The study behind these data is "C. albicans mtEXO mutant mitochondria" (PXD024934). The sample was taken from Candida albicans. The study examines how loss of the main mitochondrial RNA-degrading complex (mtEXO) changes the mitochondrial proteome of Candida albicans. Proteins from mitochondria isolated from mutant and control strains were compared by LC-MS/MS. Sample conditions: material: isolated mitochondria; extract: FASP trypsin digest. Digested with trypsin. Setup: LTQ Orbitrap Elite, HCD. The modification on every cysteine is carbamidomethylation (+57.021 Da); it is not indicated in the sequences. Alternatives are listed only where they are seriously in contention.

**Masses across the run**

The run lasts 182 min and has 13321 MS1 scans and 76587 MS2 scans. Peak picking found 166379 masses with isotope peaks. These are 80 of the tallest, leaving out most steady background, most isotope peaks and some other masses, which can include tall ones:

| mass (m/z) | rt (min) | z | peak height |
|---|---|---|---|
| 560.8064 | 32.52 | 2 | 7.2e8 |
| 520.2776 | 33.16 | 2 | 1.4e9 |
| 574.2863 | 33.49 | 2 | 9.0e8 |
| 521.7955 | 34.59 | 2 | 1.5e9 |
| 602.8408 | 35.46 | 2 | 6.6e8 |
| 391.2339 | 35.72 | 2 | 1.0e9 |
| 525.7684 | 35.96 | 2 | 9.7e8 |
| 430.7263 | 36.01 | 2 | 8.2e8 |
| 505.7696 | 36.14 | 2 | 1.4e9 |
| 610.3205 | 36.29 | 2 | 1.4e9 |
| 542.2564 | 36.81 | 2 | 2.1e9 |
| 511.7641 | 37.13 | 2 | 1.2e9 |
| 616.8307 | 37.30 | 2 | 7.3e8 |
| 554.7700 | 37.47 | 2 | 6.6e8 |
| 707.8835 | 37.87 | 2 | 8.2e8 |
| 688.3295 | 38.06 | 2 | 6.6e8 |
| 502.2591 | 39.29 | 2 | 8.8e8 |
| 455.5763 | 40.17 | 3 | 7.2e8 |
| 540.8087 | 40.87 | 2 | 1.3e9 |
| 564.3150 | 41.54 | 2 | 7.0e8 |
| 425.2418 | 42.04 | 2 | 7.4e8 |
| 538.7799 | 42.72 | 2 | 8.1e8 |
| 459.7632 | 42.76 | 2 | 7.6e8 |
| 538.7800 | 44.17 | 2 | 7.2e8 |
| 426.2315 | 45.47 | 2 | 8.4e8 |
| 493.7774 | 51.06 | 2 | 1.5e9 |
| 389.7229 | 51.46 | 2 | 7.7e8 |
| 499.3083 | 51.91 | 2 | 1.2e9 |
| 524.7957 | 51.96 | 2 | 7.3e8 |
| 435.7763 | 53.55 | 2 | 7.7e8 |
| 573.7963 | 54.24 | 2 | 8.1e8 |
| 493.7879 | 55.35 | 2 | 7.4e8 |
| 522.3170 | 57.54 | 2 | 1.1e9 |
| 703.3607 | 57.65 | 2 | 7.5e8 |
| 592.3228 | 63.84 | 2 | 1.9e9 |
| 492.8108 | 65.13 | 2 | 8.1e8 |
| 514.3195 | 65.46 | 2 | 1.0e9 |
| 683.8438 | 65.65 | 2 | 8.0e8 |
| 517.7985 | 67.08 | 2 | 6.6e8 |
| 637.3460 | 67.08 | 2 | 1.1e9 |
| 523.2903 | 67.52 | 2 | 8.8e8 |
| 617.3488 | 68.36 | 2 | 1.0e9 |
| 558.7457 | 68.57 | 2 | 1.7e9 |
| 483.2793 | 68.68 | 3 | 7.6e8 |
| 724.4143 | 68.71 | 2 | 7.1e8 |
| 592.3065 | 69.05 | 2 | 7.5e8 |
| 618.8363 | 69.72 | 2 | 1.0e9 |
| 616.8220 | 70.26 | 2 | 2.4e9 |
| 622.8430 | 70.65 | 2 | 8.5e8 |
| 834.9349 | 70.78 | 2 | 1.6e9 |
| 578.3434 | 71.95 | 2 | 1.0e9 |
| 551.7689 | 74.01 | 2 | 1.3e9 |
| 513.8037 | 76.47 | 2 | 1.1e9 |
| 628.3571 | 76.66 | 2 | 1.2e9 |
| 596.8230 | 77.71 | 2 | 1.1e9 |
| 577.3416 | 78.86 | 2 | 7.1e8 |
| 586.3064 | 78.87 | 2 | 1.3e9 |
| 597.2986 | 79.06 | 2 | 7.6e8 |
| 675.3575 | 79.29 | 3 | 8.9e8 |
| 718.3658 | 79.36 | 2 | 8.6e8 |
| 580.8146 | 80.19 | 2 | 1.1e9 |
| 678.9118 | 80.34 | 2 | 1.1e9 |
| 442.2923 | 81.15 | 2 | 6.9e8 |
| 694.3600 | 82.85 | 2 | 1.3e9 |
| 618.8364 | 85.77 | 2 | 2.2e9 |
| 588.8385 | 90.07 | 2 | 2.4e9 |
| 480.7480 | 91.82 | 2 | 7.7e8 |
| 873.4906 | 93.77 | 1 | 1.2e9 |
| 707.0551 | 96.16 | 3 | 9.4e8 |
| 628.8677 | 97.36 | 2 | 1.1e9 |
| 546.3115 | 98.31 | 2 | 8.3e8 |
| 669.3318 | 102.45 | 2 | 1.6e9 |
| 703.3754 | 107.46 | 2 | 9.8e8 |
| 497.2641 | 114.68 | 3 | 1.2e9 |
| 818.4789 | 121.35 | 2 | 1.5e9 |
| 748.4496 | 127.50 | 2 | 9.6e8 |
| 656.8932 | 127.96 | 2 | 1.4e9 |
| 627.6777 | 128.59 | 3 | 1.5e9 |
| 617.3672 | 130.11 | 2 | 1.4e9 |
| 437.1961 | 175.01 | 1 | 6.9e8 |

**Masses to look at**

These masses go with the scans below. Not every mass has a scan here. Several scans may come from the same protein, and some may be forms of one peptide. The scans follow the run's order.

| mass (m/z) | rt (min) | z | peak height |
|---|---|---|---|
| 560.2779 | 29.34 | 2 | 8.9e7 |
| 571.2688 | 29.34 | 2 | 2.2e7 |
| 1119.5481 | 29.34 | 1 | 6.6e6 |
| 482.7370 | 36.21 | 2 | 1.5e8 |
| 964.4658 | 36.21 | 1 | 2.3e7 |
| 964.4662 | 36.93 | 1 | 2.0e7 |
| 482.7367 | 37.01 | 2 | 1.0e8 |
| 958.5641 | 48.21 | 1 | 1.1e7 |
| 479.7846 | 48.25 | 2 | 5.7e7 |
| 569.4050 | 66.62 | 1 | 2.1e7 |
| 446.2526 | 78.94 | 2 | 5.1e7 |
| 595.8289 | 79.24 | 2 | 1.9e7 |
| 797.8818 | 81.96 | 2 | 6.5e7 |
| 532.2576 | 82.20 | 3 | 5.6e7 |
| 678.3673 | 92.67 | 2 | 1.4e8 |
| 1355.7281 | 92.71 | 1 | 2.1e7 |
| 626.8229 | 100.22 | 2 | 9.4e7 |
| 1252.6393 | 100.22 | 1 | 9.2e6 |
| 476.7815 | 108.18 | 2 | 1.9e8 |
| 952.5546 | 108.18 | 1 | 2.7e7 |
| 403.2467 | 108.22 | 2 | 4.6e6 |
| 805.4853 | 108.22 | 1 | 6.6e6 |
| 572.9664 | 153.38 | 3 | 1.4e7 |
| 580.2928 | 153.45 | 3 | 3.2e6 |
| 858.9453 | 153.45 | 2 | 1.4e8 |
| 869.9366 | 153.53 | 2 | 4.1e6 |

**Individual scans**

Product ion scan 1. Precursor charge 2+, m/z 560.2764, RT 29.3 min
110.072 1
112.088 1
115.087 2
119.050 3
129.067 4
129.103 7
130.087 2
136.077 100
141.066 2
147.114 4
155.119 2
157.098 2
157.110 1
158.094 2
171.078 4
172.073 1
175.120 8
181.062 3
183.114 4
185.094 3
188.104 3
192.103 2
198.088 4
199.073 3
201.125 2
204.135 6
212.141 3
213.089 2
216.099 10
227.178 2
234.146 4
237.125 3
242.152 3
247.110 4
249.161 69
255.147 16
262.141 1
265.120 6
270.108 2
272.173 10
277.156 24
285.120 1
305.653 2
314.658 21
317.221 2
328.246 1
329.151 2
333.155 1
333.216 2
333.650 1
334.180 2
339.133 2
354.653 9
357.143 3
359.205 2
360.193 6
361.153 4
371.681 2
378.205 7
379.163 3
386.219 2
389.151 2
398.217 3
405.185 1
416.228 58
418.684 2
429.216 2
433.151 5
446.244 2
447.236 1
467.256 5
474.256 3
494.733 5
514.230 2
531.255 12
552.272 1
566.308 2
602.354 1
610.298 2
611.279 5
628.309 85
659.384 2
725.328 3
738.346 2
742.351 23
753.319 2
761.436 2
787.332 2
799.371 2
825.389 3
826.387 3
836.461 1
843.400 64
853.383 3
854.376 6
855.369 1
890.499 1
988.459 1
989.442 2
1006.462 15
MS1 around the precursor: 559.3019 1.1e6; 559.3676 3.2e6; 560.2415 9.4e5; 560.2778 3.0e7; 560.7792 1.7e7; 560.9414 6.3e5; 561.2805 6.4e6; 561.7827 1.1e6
Peptide: IYTNPDGSPR (99%)
From: Uncharacterized protein (CAALFM_C202310WA, A0A1D8PGJ9)
Fragment ions: 175.120 y1 +R, 272.173 y2 +P, 359.205 y3 +S, 416.228 y4 +G, 531.255 y5 +D, 628.309 y6 +P, 314.658 y6 2+, 742.351 y7 +N, 371.681 y7 2+, 843.400 y8 +T, 1006.462 y9 +Y, 277.156 b2 +IY, 378.205 b3 +T, 157.110 y1-H2O, 158.094 y1-NH3, 255.147 y2-NH3, 398.217 y4-H2O, 514.230 y5-NH3, 610.298 y6-H2O, 611.279 y6-NH3, 305.653 y6-H2O 2+, 725.328 y7-NH3, 825.389 y8-H2O, 988.459 y9-H2O, 989.442 y9-NH3, 494.733 y9-H2O 2+, 360.193 b3-H2O, 249.161 a2, 157.098 internal SP-CO, 185.094 internal SP, 188.104 internal TN-CO, 198.088 internal TN-H2O, 213.089 internal PD, 216.099 internal TN, 237.125 internal YT-CO, 247.110 internal YT-H2O, 265.120 internal YT, 270.108 internal PDG, 357.143 internal PDGS, 361.153 internal YTN-H2O, 379.163 internal YTN, 112.088 imm(R-NH3), 136.077 imm(Y)

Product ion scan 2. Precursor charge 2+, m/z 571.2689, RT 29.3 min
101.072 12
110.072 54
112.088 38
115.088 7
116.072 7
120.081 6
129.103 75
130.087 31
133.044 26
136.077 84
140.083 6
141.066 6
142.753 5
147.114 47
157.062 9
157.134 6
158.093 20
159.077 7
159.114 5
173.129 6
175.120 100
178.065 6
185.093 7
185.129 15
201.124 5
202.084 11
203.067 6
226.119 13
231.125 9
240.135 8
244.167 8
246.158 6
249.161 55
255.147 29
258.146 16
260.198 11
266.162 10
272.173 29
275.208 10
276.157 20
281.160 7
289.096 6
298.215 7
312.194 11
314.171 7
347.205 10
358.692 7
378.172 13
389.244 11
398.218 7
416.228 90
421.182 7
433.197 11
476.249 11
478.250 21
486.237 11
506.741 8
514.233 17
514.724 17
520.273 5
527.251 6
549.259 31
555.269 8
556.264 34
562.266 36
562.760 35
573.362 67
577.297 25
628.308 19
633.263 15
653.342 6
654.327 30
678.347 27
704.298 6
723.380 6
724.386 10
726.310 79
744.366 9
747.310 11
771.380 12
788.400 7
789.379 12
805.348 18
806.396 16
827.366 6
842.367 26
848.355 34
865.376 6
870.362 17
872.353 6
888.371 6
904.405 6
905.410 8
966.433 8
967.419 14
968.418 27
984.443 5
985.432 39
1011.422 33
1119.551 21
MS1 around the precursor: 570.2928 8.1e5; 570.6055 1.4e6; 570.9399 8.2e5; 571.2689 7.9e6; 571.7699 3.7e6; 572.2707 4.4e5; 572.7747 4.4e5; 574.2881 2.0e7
Peptide: unidentified

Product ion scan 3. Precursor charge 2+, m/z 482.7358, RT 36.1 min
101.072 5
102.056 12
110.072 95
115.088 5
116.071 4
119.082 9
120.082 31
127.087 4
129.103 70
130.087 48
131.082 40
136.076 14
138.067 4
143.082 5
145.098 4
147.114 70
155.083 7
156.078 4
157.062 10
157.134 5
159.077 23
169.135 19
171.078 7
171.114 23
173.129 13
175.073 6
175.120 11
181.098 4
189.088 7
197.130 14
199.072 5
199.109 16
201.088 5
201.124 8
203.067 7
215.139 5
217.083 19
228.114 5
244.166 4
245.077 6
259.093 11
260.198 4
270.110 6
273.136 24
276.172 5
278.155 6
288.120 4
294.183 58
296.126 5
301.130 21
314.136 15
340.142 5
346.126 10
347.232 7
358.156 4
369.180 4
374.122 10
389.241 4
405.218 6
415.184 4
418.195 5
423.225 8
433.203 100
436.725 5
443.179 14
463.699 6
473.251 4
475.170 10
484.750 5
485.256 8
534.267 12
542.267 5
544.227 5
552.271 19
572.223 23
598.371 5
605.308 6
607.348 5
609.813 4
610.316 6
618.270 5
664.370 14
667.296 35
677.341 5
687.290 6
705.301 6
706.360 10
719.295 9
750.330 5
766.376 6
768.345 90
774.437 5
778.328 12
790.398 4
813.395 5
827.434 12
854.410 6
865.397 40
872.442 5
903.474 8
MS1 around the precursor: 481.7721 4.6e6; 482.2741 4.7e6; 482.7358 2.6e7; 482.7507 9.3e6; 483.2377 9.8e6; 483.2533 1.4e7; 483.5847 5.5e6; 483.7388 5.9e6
Peptide: VPTDEEFK (99%)
From: Uncharacterized protein (CAALFM_C202310WA, A0A1D8PGJ9)
Fragment ions: 147.114 y1 +K, 294.183 y2 +F, 423.225 y3 +E, 552.271 y4 +E, 667.296 y5 +D, 768.345 y6 +T, 865.397 y7 +P, 433.203 y7 2+, 197.130 b2 +VP, 129.103 y1-H2O, 130.087 y1-NH3, 276.172 y2-H2O, 405.218 y3-H2O, 750.330 y6-H2O, 169.135 a2, 296.126 internal PTD-H2O, 314.136 internal PTD, 346.126 internal TDE, 374.122 internal DEE, 443.179 internal PTDE, 475.170 internal TDEE, 572.223 internal PTDEE, 719.295 internal PTDEEF, 102.056 imm(E), 120.082 imm(F)

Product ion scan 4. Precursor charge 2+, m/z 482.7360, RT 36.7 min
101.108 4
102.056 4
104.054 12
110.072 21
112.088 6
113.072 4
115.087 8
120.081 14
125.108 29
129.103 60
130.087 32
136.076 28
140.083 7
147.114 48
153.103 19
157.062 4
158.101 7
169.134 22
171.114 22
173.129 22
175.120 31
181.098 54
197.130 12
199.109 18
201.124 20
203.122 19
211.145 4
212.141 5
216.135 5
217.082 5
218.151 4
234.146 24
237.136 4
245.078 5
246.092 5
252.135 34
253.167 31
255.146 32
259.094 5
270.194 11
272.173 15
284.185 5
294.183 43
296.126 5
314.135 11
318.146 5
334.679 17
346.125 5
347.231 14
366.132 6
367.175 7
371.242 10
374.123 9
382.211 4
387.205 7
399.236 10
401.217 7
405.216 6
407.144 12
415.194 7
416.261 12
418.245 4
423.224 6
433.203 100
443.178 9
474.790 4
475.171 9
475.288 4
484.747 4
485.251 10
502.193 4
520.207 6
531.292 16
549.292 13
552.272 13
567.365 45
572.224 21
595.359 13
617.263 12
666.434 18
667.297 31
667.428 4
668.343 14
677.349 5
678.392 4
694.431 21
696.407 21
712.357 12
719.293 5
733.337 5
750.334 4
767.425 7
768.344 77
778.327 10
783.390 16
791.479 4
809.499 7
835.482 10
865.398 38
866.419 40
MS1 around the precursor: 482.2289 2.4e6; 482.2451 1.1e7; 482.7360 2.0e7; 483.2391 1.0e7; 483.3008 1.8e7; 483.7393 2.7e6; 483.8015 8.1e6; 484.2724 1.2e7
The same precursor as scan 3. Shared peaks include that scan's y1, y2, y3, y4, y5, y6, y7 and y7 2+.
Peptide: VPTDEEFK (99%)
From: Uncharacterized protein (CAALFM_C202310WA, A0A1D8PGJ9)
Fragment ions: 147.114 y1 +K, 294.183 y2 +F, 423.224 y3 +E, 552.272 y4 +E, 667.297 y5 +D, 768.344 y6 +T, 865.398 y7 +P, 433.203 y7 2+, 197.130 b2 +VP, 129.103 y1-H2O, 130.087 y1-NH3, 405.216 y3-H2O, 750.334 y6-H2O, 169.134 a2, 296.126 internal PTD-H2O, 314.135 internal PTD, 346.125 internal TDE, 374.123 internal DEE, 443.178 internal PTDE, 475.171 internal TDEE, 572.224 internal PTDEE, 719.293 internal PTDEEF, 101.108 imm(K), 102.056 imm(E), 120.081 imm(F)
Further peaks fit a co-eluting peptide: LREPVVPR (2+, m/z 483.30): 175.120 y1, 270.194 b2, 272.173 y2, 371.242 y3, 399.236 b3, 567.365 y5, 595.359 b5, 694.431 b6, 696.407 y6, 791.479 b7

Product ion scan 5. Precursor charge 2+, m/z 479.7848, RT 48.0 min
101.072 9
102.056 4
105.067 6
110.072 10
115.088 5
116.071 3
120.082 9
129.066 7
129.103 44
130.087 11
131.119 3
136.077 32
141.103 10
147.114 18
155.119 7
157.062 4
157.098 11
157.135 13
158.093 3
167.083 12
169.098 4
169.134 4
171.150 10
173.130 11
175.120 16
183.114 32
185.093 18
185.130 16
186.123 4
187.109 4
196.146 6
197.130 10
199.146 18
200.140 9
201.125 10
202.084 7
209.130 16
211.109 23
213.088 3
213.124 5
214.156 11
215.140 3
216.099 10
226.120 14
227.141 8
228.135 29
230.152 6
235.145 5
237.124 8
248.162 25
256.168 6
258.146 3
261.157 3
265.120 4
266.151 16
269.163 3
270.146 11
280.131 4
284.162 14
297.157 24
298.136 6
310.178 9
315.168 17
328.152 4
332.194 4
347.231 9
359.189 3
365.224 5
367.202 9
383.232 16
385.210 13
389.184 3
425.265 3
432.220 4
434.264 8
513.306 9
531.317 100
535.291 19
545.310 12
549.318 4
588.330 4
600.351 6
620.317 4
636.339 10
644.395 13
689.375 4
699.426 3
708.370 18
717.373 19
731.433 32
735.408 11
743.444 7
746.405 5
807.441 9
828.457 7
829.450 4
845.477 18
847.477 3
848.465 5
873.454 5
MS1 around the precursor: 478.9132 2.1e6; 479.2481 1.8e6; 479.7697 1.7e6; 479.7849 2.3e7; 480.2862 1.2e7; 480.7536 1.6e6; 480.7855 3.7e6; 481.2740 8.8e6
Peptide: LNSLPSVTK (99%)
From: Uncharacterized protein (CAALFM_C202310WA, A0A1D8PGJ9)
Fragment ions: 147.114 y1 +K, 248.162 y2 +T, 347.231 y3 +V, 434.264 y4 +S, 531.317 y5 +P, 644.395 y6 +L, 731.433 y7 +S, 845.477 y8 +N, 228.135 b2 +LN, 315.168 b3 +S, 129.103 y1-H2O, 130.087 y1-NH3, 230.152 y2-H2O, 513.306 y5-H2O, 828.457 y8-NH3, 211.109 b2-NH3, 297.157 b3-H2O, 200.140 a2, 266.151 internal PSV-H2O, 284.162 internal PSV, 385.210 internal SLPS

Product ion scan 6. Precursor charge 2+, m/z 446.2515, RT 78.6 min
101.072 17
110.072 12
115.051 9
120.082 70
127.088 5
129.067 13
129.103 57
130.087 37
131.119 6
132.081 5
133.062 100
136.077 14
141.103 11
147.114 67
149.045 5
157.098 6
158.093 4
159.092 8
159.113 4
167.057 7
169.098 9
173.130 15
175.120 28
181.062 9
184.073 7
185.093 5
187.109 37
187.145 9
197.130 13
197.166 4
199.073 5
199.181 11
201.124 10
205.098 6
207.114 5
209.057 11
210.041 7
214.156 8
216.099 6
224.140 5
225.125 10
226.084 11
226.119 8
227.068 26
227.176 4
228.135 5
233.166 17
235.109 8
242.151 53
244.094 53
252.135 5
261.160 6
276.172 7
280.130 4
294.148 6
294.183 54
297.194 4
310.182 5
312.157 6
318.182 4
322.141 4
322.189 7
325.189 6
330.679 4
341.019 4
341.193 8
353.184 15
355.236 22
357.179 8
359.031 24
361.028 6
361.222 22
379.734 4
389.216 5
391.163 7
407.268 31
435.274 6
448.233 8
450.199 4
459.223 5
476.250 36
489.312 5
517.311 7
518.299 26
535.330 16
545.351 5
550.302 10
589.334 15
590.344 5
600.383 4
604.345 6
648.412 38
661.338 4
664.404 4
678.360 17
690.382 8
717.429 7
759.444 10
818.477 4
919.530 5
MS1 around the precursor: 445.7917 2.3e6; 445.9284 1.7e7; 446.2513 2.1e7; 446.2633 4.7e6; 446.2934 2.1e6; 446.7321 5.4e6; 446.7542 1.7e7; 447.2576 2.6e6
Peptide: DQLQLFK (98%)
From: Uncharacterized protein (CAALFM_C202310WA, A0A1D8PGJ9)
Fragment ions: 147.114 y1 +K, 294.183 y2 +F, 407.268 y3 +L, 535.330 y4 +Q, 648.412 y5 +L, 244.094 b2 +DQ, 357.179 b3 +L, 129.103 y1-H2O, 130.087 y1-NH3, 276.172 y2-H2O, 518.299 y4-NH3, 759.444 y6-NH3, 226.084 b2-H2O, 227.068 b2-NH3, 216.099 a2, 355.236 internal LQL, 101.072 imm(Q), 120.082 imm(F)

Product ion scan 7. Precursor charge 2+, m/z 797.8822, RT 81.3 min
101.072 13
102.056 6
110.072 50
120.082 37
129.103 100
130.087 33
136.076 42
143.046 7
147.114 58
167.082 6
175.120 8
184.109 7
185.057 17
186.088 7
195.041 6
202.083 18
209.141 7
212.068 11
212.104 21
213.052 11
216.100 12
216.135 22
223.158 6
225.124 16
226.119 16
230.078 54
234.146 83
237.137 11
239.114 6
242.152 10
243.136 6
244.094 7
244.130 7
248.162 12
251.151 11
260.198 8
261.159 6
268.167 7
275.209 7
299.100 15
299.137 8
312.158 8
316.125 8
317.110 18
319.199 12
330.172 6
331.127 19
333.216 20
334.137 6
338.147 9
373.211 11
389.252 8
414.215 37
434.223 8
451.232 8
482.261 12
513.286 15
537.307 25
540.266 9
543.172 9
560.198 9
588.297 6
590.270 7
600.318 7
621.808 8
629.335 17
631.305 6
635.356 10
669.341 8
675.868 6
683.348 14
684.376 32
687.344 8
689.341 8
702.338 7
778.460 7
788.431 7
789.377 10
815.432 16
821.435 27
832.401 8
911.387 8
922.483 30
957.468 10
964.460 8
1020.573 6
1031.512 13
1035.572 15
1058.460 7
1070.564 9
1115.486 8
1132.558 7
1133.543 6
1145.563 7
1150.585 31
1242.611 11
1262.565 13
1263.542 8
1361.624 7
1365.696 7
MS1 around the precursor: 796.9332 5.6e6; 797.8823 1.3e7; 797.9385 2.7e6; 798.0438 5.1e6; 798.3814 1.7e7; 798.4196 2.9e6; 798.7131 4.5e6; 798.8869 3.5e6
Peptide: DNSQDLTHFGFVSK (99%)
From: Uncharacterized protein (CAALFM_C202310WA, A0A1D8PGJ9)
Fragment ions: 147.114 y1 +K, 234.146 y2 +S, 333.216 y3 +V, 537.307 y5 +GF, 684.376 y6 +F, 821.435 y7 +H, 922.483 y8 +T, 1035.572 y9 +L, 1365.696 y12 +SQD, 683.348 y12 2+, 230.078 b2 +DN, 317.110 b3 +S, 560.198 b5 +QD, 911.387 b8 +LTH, 1058.460 b9 +F, 1115.486 b10 +G, 1361.624 b12 +FV, 129.103 y1-H2O, 130.087 y1-NH3, 216.135 y2-H2O, 212.068 b2-H2O, 213.052 b2-NH3, 299.100 b3-H2O, 543.172 b5-NH3, 202.083 a2, 789.377 parent-NH3 2+, 216.100 internal SQ, 239.114 internal TH, 244.094 internal QD, 331.127 internal SQD, 101.072 imm(Q), 110.072 imm(H), 120.082 imm(F)

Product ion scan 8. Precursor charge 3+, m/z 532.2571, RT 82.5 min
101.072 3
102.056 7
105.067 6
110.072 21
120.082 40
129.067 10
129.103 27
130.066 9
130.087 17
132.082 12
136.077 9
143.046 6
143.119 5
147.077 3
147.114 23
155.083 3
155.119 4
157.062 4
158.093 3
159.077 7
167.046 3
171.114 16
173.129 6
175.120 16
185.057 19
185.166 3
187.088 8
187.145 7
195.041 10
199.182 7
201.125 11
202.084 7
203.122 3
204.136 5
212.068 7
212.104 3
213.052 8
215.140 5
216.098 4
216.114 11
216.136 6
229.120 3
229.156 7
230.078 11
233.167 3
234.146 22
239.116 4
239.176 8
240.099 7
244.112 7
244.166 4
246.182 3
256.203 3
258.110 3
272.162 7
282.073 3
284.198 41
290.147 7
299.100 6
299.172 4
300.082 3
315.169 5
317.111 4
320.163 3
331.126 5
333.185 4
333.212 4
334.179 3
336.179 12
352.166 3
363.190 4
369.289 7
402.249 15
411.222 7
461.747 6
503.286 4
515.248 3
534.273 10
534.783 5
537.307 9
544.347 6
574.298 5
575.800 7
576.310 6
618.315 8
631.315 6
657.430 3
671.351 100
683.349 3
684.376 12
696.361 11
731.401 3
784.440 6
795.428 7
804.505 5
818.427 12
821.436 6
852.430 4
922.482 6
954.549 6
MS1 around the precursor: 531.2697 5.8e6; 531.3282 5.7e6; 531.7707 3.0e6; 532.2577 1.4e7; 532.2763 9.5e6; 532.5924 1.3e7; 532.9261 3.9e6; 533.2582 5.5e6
Same neutral mass as scan 7, in a different charge state. The peaks in common include that scan's y1, y2, y3, y5, y6, y7, y8 and y12 2+.
Peptide: DNSQDLTHFGFVSK (99%)
From: Uncharacterized protein (CAALFM_C202310WA, A0A1D8PGJ9)
Fragment ions: 147.114 y1 +K, 234.146 y2 +S, 333.212 y3 +V, 537.307 y5 +GF, 684.376 y6 +F, 821.436 y7 +H, 411.222 y7 2+, 922.482 y8 +T, 461.747 y8 2+, 575.800 y10 2+ +DL, 683.349 y12 2+ +SQ, 230.078 b2 +DN, 317.111 b3 +S, 129.103 y1-H2O, 130.087 y1-NH3, 216.136 y2-H2O, 334.179 y6-NH3 2+, 631.315 y11-NH3 2+, 212.068 b2-H2O, 213.052 b2-NH3, 299.100 b3-H2O, 300.082 b3-NH3, 202.084 a2, 331.126 internal SQD, 352.166 internal FGF, 101.072 imm(Q), 110.072 imm(H), 120.082 imm(F)
Further peaks fit a co-eluting peptide: GWSIDGIEGK (2+, m/z 531.27): 204.136 y2, 244.112 b2, 503.286 y5, 618.315 y6, 731.401 y7, 818.427 y8

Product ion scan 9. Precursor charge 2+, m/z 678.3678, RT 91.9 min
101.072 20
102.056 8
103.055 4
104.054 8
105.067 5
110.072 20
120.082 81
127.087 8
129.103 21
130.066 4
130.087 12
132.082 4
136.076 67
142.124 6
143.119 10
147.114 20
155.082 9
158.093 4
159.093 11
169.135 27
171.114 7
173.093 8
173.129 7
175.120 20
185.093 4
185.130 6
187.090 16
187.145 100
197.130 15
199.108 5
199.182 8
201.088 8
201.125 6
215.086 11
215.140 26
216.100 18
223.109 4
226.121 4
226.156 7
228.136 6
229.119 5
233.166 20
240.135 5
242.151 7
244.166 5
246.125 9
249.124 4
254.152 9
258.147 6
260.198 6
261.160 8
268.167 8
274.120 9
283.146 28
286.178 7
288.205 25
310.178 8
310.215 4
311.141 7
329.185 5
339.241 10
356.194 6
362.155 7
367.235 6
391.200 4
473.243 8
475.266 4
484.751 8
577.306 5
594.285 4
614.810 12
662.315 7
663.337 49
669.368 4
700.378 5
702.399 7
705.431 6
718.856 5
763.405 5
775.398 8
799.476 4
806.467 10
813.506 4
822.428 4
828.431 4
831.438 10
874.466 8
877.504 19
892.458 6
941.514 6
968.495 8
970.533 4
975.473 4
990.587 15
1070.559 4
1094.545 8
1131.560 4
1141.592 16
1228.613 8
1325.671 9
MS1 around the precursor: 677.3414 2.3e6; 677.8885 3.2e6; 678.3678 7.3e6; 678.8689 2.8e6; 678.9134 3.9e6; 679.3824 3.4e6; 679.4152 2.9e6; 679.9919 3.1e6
Peptide: TIAELQNLYYK (99%)
From: Uncharacterized protein (CAALFM_C202310WA, A0A1D8PGJ9)
Fragment ions: 147.114 y1 +K, 310.178 y2 +Y, 473.243 y3 +Y, 700.378 y5 +NL, 828.431 y6 +Q, 941.514 y7 +L, 1070.559 y8 +E, 1141.592 y9 +A, 215.140 b2 +TI, 286.178 b3 +A, 129.103 y1-H2O, 130.087 y1-NH3, 197.130 b2-H2O, 268.167 b3-H2O, 187.145 a2, 669.368 parent-H2O 2+, 356.194 internal LQN, 391.200 internal NLY, 101.072 imm(Q), 102.056 imm(E), 136.076 imm(Y)

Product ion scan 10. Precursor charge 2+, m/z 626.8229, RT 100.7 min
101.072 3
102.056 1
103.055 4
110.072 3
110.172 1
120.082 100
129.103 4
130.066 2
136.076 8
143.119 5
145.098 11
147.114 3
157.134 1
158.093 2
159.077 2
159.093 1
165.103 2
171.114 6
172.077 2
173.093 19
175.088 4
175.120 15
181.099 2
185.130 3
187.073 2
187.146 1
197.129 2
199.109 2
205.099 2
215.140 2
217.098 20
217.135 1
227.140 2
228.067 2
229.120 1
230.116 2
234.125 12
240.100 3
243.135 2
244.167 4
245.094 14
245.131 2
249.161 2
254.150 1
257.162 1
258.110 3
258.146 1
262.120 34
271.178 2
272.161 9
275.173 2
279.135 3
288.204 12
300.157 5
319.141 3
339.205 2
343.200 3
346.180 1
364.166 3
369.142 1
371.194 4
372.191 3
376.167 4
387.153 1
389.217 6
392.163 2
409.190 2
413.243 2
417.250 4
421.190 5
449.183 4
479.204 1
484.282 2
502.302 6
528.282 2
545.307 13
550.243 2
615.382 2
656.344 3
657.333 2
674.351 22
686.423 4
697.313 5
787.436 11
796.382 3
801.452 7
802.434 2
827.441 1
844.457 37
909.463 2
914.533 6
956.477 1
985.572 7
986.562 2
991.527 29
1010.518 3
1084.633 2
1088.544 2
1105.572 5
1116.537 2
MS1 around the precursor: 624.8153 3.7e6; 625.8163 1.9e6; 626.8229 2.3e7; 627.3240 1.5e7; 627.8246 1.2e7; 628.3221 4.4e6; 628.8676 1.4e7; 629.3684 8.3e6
Peptide: FNFGLEQEIR (99%)
From: Uncharacterized protein (CAALFM_C202310WA, A0A1D8PGJ9)
Fragment ions: 175.120 y1 +R, 288.204 y2 +I, 417.250 y3 +E, 545.307 y4 +Q, 674.351 y5 +E, 787.436 y6 +L, 844.457 y7 +G, 991.527 y8 +F, 1105.572 y9 +N, 262.120 b2 +FN, 409.190 b3 +F, 158.093 y1-NH3, 271.178 y2-NH3, 528.282 y4-NH3, 656.344 y5-H2O, 1088.544 y9-NH3, 245.094 b2-NH3, 392.163 b3-NH3, 449.183 b4-NH3, 234.125 a2, 143.119 internal GL-CO, 171.114 internal GL, 205.099 internal FG, 215.140 internal LE-CO, 230.116 internal EQ-CO, 240.100 internal EQ-H2O, 243.135 internal LE, 258.110 internal EQ, 300.157 internal GLE, 319.141 internal NFG, 369.142 internal EQE-H2O, 371.194 internal LEQ, 387.153 internal EQE, 101.072 imm(Q), 102.056 imm(E), 120.082 imm(F)

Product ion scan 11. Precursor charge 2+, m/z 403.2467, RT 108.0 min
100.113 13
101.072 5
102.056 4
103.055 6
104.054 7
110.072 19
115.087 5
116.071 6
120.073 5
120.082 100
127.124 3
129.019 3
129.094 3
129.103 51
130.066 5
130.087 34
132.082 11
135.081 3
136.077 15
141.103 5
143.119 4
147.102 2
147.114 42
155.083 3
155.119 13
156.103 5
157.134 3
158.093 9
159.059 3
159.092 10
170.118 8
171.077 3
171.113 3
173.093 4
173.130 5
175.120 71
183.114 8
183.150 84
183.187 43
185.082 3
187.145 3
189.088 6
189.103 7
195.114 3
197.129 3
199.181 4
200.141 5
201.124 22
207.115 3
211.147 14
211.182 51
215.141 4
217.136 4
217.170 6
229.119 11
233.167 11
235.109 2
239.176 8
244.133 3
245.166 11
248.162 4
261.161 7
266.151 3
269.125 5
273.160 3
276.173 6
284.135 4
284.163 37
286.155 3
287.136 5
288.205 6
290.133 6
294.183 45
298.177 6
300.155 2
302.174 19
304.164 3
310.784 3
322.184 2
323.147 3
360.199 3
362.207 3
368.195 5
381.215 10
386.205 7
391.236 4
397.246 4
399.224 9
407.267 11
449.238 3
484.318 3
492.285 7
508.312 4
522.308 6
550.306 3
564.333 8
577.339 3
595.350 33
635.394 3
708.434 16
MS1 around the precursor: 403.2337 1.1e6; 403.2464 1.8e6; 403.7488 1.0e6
Peptide: PISTLFK (99%)
From: Uncharacterized protein (CAALFM_C202310WA, A0A1D8PGJ9)
Fragment ions: 147.114 y1 +K, 294.183 y2 +F, 407.267 y3 +L, 508.312 y4 +T, 595.350 y5 +S, 708.434 y6 +I, 211.147 b2 +PI, 298.177 b3 +S, 399.224 b4 +T, 129.103 y1-H2O, 130.087 y1-NH3, 276.173 y2-H2O, 577.339 y5-H2O, 381.215 b4-H2O, 183.150 a2, 284.163 internal IST-H2O, 302.174 internal IST, 362.207 internal TLF, 120.082 imm(F)

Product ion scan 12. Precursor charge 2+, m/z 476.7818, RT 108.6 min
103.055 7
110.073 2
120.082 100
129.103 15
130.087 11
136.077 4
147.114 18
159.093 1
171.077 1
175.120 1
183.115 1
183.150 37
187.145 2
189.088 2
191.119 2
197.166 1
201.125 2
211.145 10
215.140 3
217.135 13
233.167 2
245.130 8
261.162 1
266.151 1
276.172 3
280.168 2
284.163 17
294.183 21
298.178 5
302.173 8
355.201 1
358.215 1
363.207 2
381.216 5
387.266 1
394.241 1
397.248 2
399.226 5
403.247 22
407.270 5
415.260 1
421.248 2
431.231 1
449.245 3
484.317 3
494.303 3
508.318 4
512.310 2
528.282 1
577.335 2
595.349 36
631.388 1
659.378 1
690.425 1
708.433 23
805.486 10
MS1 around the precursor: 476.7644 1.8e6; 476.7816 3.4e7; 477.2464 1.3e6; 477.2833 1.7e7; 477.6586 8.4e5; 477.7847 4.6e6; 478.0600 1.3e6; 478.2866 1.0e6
Against scan 11, this peptide measures about 147.07 Da heavier. Recurring here: scan 11's y1, y2, y3, y4, y5 and y6. Shifted by that mass: scan 11's b2 to 358.215 (b3 here).
Peptide: FPISTLFK (99%)
From: Uncharacterized protein (CAALFM_C202310WA, A0A1D8PGJ9)
Fragment ions: 147.114 y1 +K, 294.183 y2 +F, 407.270 y3 +L, 508.318 y4 +T, 595.349 y5 +S, 298.178 y5 2+, 708.433 y6 +I, 805.486 y7 +P, 403.247 y7 2+, 245.130 b2 +FP, 358.215 b3 +I, 659.378 b6 +STL, 129.103 y1-H2O, 130.087 y1-NH3, 276.172 y2-H2O, 577.335 y5-H2O, 690.425 y6-H2O, 394.241 y7-H2O 2+, 528.282 b5-H2O, 217.135 a2, 631.388 a6, 171.077 internal ST-H2O, 183.115 internal IS-H2O, 183.150 internal PI-CO, 187.145 internal TL-CO, 189.088 internal ST, 201.125 internal IS, 211.145 internal PI, 215.140 internal TL, 233.167 internal LF-CO, 261.162 internal LF, 284.163 internal IST-H2O, 302.173 internal IST, 399.226 internal PIST, 415.260 internal ISTL, 449.245 internal STLF, 512.310 internal PISTL, 120.082 imm(F)

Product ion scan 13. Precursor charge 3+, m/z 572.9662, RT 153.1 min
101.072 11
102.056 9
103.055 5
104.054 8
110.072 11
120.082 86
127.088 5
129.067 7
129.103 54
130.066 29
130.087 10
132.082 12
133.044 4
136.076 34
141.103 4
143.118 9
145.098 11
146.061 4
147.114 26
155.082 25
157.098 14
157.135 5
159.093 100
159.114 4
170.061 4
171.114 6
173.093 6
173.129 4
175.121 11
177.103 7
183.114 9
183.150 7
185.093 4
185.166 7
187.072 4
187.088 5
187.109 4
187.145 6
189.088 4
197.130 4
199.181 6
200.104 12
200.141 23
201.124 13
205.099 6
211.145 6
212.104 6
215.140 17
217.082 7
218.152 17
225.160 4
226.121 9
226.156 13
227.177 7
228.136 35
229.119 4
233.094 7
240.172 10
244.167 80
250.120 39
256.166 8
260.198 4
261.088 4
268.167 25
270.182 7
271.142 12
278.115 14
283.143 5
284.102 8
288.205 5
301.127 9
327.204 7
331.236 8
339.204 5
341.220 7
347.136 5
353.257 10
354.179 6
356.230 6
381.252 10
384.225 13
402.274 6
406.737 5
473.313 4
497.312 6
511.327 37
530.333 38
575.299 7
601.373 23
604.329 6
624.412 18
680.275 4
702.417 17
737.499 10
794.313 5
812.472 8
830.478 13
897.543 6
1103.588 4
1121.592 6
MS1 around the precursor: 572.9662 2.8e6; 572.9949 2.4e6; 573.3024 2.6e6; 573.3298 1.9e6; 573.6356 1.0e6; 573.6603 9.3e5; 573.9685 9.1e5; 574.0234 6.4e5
Peptide: NYSEWNWILPGIPK (99%)
From: Uncharacterized protein (CAALFM_C202310WA, A0A1D8PGJ9)
Fragment ions: 147.114 y1 +K, 244.167 y2 +P, 511.327 y5 +PGI, 256.166 y5 2+, 624.412 y6 +L, 737.499 y7 +I, 278.115 b2 +NY, 680.275 b5 +SEW, 794.313 b6 +N, 129.103 y1-H2O, 130.087 y1-NH3, 226.156 y2-H2O, 261.088 b2-NH3, 347.136 b3-H2O, 250.120 a2, 268.167 internal LPG, 381.252 internal ILPG, 102.056 imm(E), 136.076 imm(Y), 159.093 imm(W)
Further peaks fit a co-eluting peptide: GVINIVSGFGATAGAAIAK (3+, m/z 573.00): 157.098 b2, 218.152 y2, 270.182 b3, 331.236 y3, 384.225 b4, 402.274 y4, 473.313 y5, 497.312 b5, 530.333 y6, 601.373 y7, 702.417 y8, 830.478 y10

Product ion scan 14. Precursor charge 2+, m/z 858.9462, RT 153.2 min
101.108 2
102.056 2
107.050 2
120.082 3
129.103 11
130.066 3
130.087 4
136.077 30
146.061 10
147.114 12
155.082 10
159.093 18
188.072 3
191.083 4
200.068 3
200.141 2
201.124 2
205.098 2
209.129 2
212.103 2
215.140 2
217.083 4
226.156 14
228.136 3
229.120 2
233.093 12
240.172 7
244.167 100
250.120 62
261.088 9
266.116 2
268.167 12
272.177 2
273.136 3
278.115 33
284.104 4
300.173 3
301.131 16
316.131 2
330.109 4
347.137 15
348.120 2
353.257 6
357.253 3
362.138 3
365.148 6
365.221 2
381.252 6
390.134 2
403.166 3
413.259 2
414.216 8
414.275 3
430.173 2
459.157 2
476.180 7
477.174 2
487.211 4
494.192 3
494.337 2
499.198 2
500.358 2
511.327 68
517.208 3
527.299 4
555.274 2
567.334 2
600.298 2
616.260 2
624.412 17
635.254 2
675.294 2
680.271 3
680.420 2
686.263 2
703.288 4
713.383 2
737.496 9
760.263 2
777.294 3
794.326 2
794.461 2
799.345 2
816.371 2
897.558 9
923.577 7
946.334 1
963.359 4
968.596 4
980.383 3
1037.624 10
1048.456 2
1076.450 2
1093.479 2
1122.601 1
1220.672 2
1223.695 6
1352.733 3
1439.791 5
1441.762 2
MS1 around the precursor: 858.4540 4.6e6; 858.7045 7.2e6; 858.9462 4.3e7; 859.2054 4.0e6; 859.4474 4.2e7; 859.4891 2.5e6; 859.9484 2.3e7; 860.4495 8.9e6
Same neutral mass as scan 13, at another charge and at about the same time. Recurring here: scan 13's b2, b5, y1, y2, y5, y6 and y7.
Peptide: NYSEWNWILPGIPK (99%)
From: Uncharacterized protein (CAALFM_C202310WA, A0A1D8PGJ9)
Fragment ions: 147.114 y1 +K, 244.167 y2 +P, 357.253 y3 +I, 414.275 y4 +G, 511.327 y5 +P, 624.412 y6 +L, 737.496 y7 +I, 923.577 y8 +W, 1037.624 y9 +N, 1223.695 y10 +W, 1352.733 y11 +E, 1439.791 y12 +S, 278.115 b2 +NY, 365.148 b3 +S, 494.192 b4 +E, 680.271 b5 +W, 1093.479 b8 +NWI, 129.103 y1-H2O, 130.087 y1-NH3, 226.156 y2-H2O, 261.088 b2-NH3, 347.137 b3-H2O, 348.120 b3-NH3, 476.180 b4-H2O, 777.294 b6-NH3, 1076.450 b8-NH3, 250.120 a2, 155.082 internal PG, 217.083 internal SE, 268.167 internal LPG, 272.177 internal WI-CO, 273.136 internal WN-CO, 300.173 internal WI, 301.131 internal WN, 316.131 internal EW, 365.221 internal PGIP, 381.252 internal ILPG, 403.166 internal SEW, 413.259 internal WIL, 414.216 internal NWI, 430.173 internal EWN, 487.211 internal WNW, 517.208 internal SEWN, 527.299 internal NWIL, 600.298 internal WNWI, 616.260 internal EWNW, 101.108 imm(K), 102.056 imm(E), 136.077 imm(Y), 159.093 imm(W)

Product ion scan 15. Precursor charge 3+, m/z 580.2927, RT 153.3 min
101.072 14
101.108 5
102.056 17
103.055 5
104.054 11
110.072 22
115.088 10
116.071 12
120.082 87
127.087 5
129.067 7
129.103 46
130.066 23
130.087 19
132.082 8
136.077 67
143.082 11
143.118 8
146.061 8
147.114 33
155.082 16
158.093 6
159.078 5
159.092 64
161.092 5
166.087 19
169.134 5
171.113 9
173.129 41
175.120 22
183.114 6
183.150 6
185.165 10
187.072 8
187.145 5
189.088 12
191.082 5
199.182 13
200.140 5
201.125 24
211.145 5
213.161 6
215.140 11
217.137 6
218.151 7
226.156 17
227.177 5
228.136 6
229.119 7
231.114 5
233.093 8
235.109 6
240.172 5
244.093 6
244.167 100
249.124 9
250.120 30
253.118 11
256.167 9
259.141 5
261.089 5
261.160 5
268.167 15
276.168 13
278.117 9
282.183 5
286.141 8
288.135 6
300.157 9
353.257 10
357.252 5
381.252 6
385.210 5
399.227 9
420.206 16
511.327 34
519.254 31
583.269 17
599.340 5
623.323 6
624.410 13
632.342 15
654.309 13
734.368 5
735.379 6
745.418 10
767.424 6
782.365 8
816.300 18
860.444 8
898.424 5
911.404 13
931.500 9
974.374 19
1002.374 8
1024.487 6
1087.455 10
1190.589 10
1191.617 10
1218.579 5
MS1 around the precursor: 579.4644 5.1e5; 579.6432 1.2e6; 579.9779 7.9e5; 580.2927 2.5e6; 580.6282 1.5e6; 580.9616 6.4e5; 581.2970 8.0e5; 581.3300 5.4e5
Against scan 14, the neutral mass is about 21.98 Da heavier. The peaks in common include that scan's b2, y1, y2, y3, y5 and y6.
Peptide: NYSEWNWILPGIPK, carrying a sodium ion in place of a proton (+21.982 Da) at an undetermined site (90%)
From: Uncharacterized protein (CAALFM_C202310WA, A0A1D8PGJ9)
Fragment ions: 147.114 y1 +K, 244.167 y2 +P, 357.252 y3 +I, 511.327 y5 +PG, 256.167 y5 2+, 624.410 y6 +L, 278.117 b2 +NY, 816.300 b6, 1002.374 b7 +W, 129.103 y1-H2O, 130.087 y1-NH3, 226.156 y2-H2O, 261.089 b2-NH3, 250.120 a2, 268.167 internal LPG, 381.252 internal ILPG, 101.108 imm(K), 136.077 imm(Y), 159.092 imm(W)

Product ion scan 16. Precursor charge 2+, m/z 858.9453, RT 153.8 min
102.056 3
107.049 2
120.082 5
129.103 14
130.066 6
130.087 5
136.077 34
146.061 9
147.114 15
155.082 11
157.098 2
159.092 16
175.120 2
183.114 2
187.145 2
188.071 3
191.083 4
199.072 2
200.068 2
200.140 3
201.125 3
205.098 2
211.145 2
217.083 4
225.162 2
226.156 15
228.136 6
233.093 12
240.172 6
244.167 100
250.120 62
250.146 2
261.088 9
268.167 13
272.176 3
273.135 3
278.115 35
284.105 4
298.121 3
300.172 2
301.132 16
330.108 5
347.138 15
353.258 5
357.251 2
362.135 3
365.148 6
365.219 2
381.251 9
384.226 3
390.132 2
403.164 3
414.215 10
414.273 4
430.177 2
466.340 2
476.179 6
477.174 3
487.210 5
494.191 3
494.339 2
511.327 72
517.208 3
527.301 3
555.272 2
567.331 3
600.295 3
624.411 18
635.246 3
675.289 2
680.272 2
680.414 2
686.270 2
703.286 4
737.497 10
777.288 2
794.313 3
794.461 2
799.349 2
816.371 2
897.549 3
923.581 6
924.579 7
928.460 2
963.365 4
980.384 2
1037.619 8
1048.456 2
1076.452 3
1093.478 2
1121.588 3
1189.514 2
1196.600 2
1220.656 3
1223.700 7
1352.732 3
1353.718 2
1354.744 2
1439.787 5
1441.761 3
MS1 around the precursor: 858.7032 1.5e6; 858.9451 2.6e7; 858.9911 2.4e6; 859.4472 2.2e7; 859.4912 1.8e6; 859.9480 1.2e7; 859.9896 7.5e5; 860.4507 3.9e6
The same neutral mass as scan 13, at another charge. Shared peaks include scan 13's b2, b5, b6, y1, y2, y5, y6 and y7.
Peptide: NYSEWNWILPGIPK (99%)
From: Uncharacterized protein (CAALFM_C202310WA, A0A1D8PGJ9)
Fragment ions: 147.114 y1 +K, 244.167 y2 +P, 357.251 y3 +I, 414.273 y4 +G, 511.327 y5 +P, 624.411 y6 +L, 737.497 y7 +I, 923.581 y8 +W, 1037.619 y9 +N, 1223.700 y10 +W, 1352.732 y11 +E, 1439.787 y12 +S, 278.115 b2 +NY, 365.148 b3 +S, 494.191 b4 +E, 680.272 b5 +W, 794.313 b6 +N, 1093.478 b8 +WI, 129.103 y1-H2O, 130.087 y1-NH3, 226.156 y2-H2O, 261.088 b2-NH3, 347.138 b3-H2O, 476.179 b4-H2O, 777.288 b6-NH3, 963.365 b7-NH3, 1076.452 b8-NH3, 250.120 a2, 155.082 internal PG, 199.072 internal SE-H2O, 211.145 internal LP, 217.083 internal SE, 268.167 internal LPG, 272.176 internal WI-CO, 273.135 internal WN-CO, 300.172 internal WI, 301.132 internal WN, 365.219 internal PGIP, 381.251 internal ILPG, 403.164 internal SEW, 414.215 internal NWI, 430.177 internal EWN, 487.210 internal WNW, 517.208 internal SEWN, 527.301 internal NWIL, 600.295 internal WNWI, 102.056 imm(E), 136.077 imm(Y), 159.092 imm(W), 924.579 y8 isotope

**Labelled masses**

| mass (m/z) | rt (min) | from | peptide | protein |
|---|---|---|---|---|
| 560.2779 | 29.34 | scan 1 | IYTNPDGSPR | Uncharacterized protein (A0A1D8PGJ9) |
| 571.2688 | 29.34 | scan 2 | not assigned | - |
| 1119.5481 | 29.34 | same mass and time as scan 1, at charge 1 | IYTNPDGSPR | Uncharacterized protein (A0A1D8PGJ9) |
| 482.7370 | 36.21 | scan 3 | VPTDEEFK | Uncharacterized protein (A0A1D8PGJ9) |
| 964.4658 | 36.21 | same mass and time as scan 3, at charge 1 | VPTDEEFK | Uncharacterized protein (A0A1D8PGJ9) |
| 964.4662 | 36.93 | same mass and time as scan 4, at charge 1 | VPTDEEFK | Uncharacterized protein (A0A1D8PGJ9) |
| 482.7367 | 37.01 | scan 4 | VPTDEEFK | Uncharacterized protein (A0A1D8PGJ9) |
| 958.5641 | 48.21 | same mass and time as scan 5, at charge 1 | LNSLPSVTK | Uncharacterized protein (A0A1D8PGJ9) |
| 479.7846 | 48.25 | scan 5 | LNSLPSVTK | Uncharacterized protein (A0A1D8PGJ9) |
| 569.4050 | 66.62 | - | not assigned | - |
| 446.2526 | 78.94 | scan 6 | DQLQLFK | Uncharacterized protein (A0A1D8PGJ9) |
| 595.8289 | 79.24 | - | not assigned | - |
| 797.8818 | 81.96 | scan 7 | DNSQDLTHFGFVSK | Uncharacterized protein (A0A1D8PGJ9) |
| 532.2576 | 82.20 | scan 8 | DNSQDLTHFGFVSK | Uncharacterized protein (A0A1D8PGJ9) |
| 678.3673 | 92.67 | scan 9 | TIAELQNLYYK | Uncharacterized protein (A0A1D8PGJ9) |
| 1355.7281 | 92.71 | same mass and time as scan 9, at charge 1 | TIAELQNLYYK | Uncharacterized protein (A0A1D8PGJ9) |
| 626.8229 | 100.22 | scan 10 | FNFGLEQEIR | Uncharacterized protein (A0A1D8PGJ9) |
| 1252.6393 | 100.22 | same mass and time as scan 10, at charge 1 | FNFGLEQEIR | Uncharacterized protein (A0A1D8PGJ9) |
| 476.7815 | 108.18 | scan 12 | FPISTLFK | Uncharacterized protein (A0A1D8PGJ9) |
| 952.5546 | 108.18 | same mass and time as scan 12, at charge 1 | FPISTLFK | Uncharacterized protein (A0A1D8PGJ9) |
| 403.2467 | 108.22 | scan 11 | PISTLFK | Uncharacterized protein (A0A1D8PGJ9) |
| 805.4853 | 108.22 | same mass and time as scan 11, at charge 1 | PISTLFK | Uncharacterized protein (A0A1D8PGJ9) |
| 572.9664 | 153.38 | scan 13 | NYSEWNWILPGIPK | Uncharacterized protein (A0A1D8PGJ9) |
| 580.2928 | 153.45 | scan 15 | NYSEWNWILPGIPK with a sodium ion in place of a proton (+21.982 Da); the site is not settled | Uncharacterized protein (A0A1D8PGJ9) |
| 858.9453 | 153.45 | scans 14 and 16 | NYSEWNWILPGIPK | Uncharacterized protein (A0A1D8PGJ9) |
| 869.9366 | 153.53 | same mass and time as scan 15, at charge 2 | NYSEWNWILPGIPK and a sodium ion in place of a proton (+21.982 Da), position not fixed by the fragments | Uncharacterized protein (A0A1D8PGJ9) |

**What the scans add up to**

- Scans 1, 3, 4, 5, 6, 7, 8, 9, 10, 11, 12, 13, 14, 15 and 16: 10 peptides of Uncharacterized protein (CAALFM_C202310WA, A0A1D8PGJ9). These scans cover residues 7-14, 20-29, 32-69 and 71-105 of its 248 residues.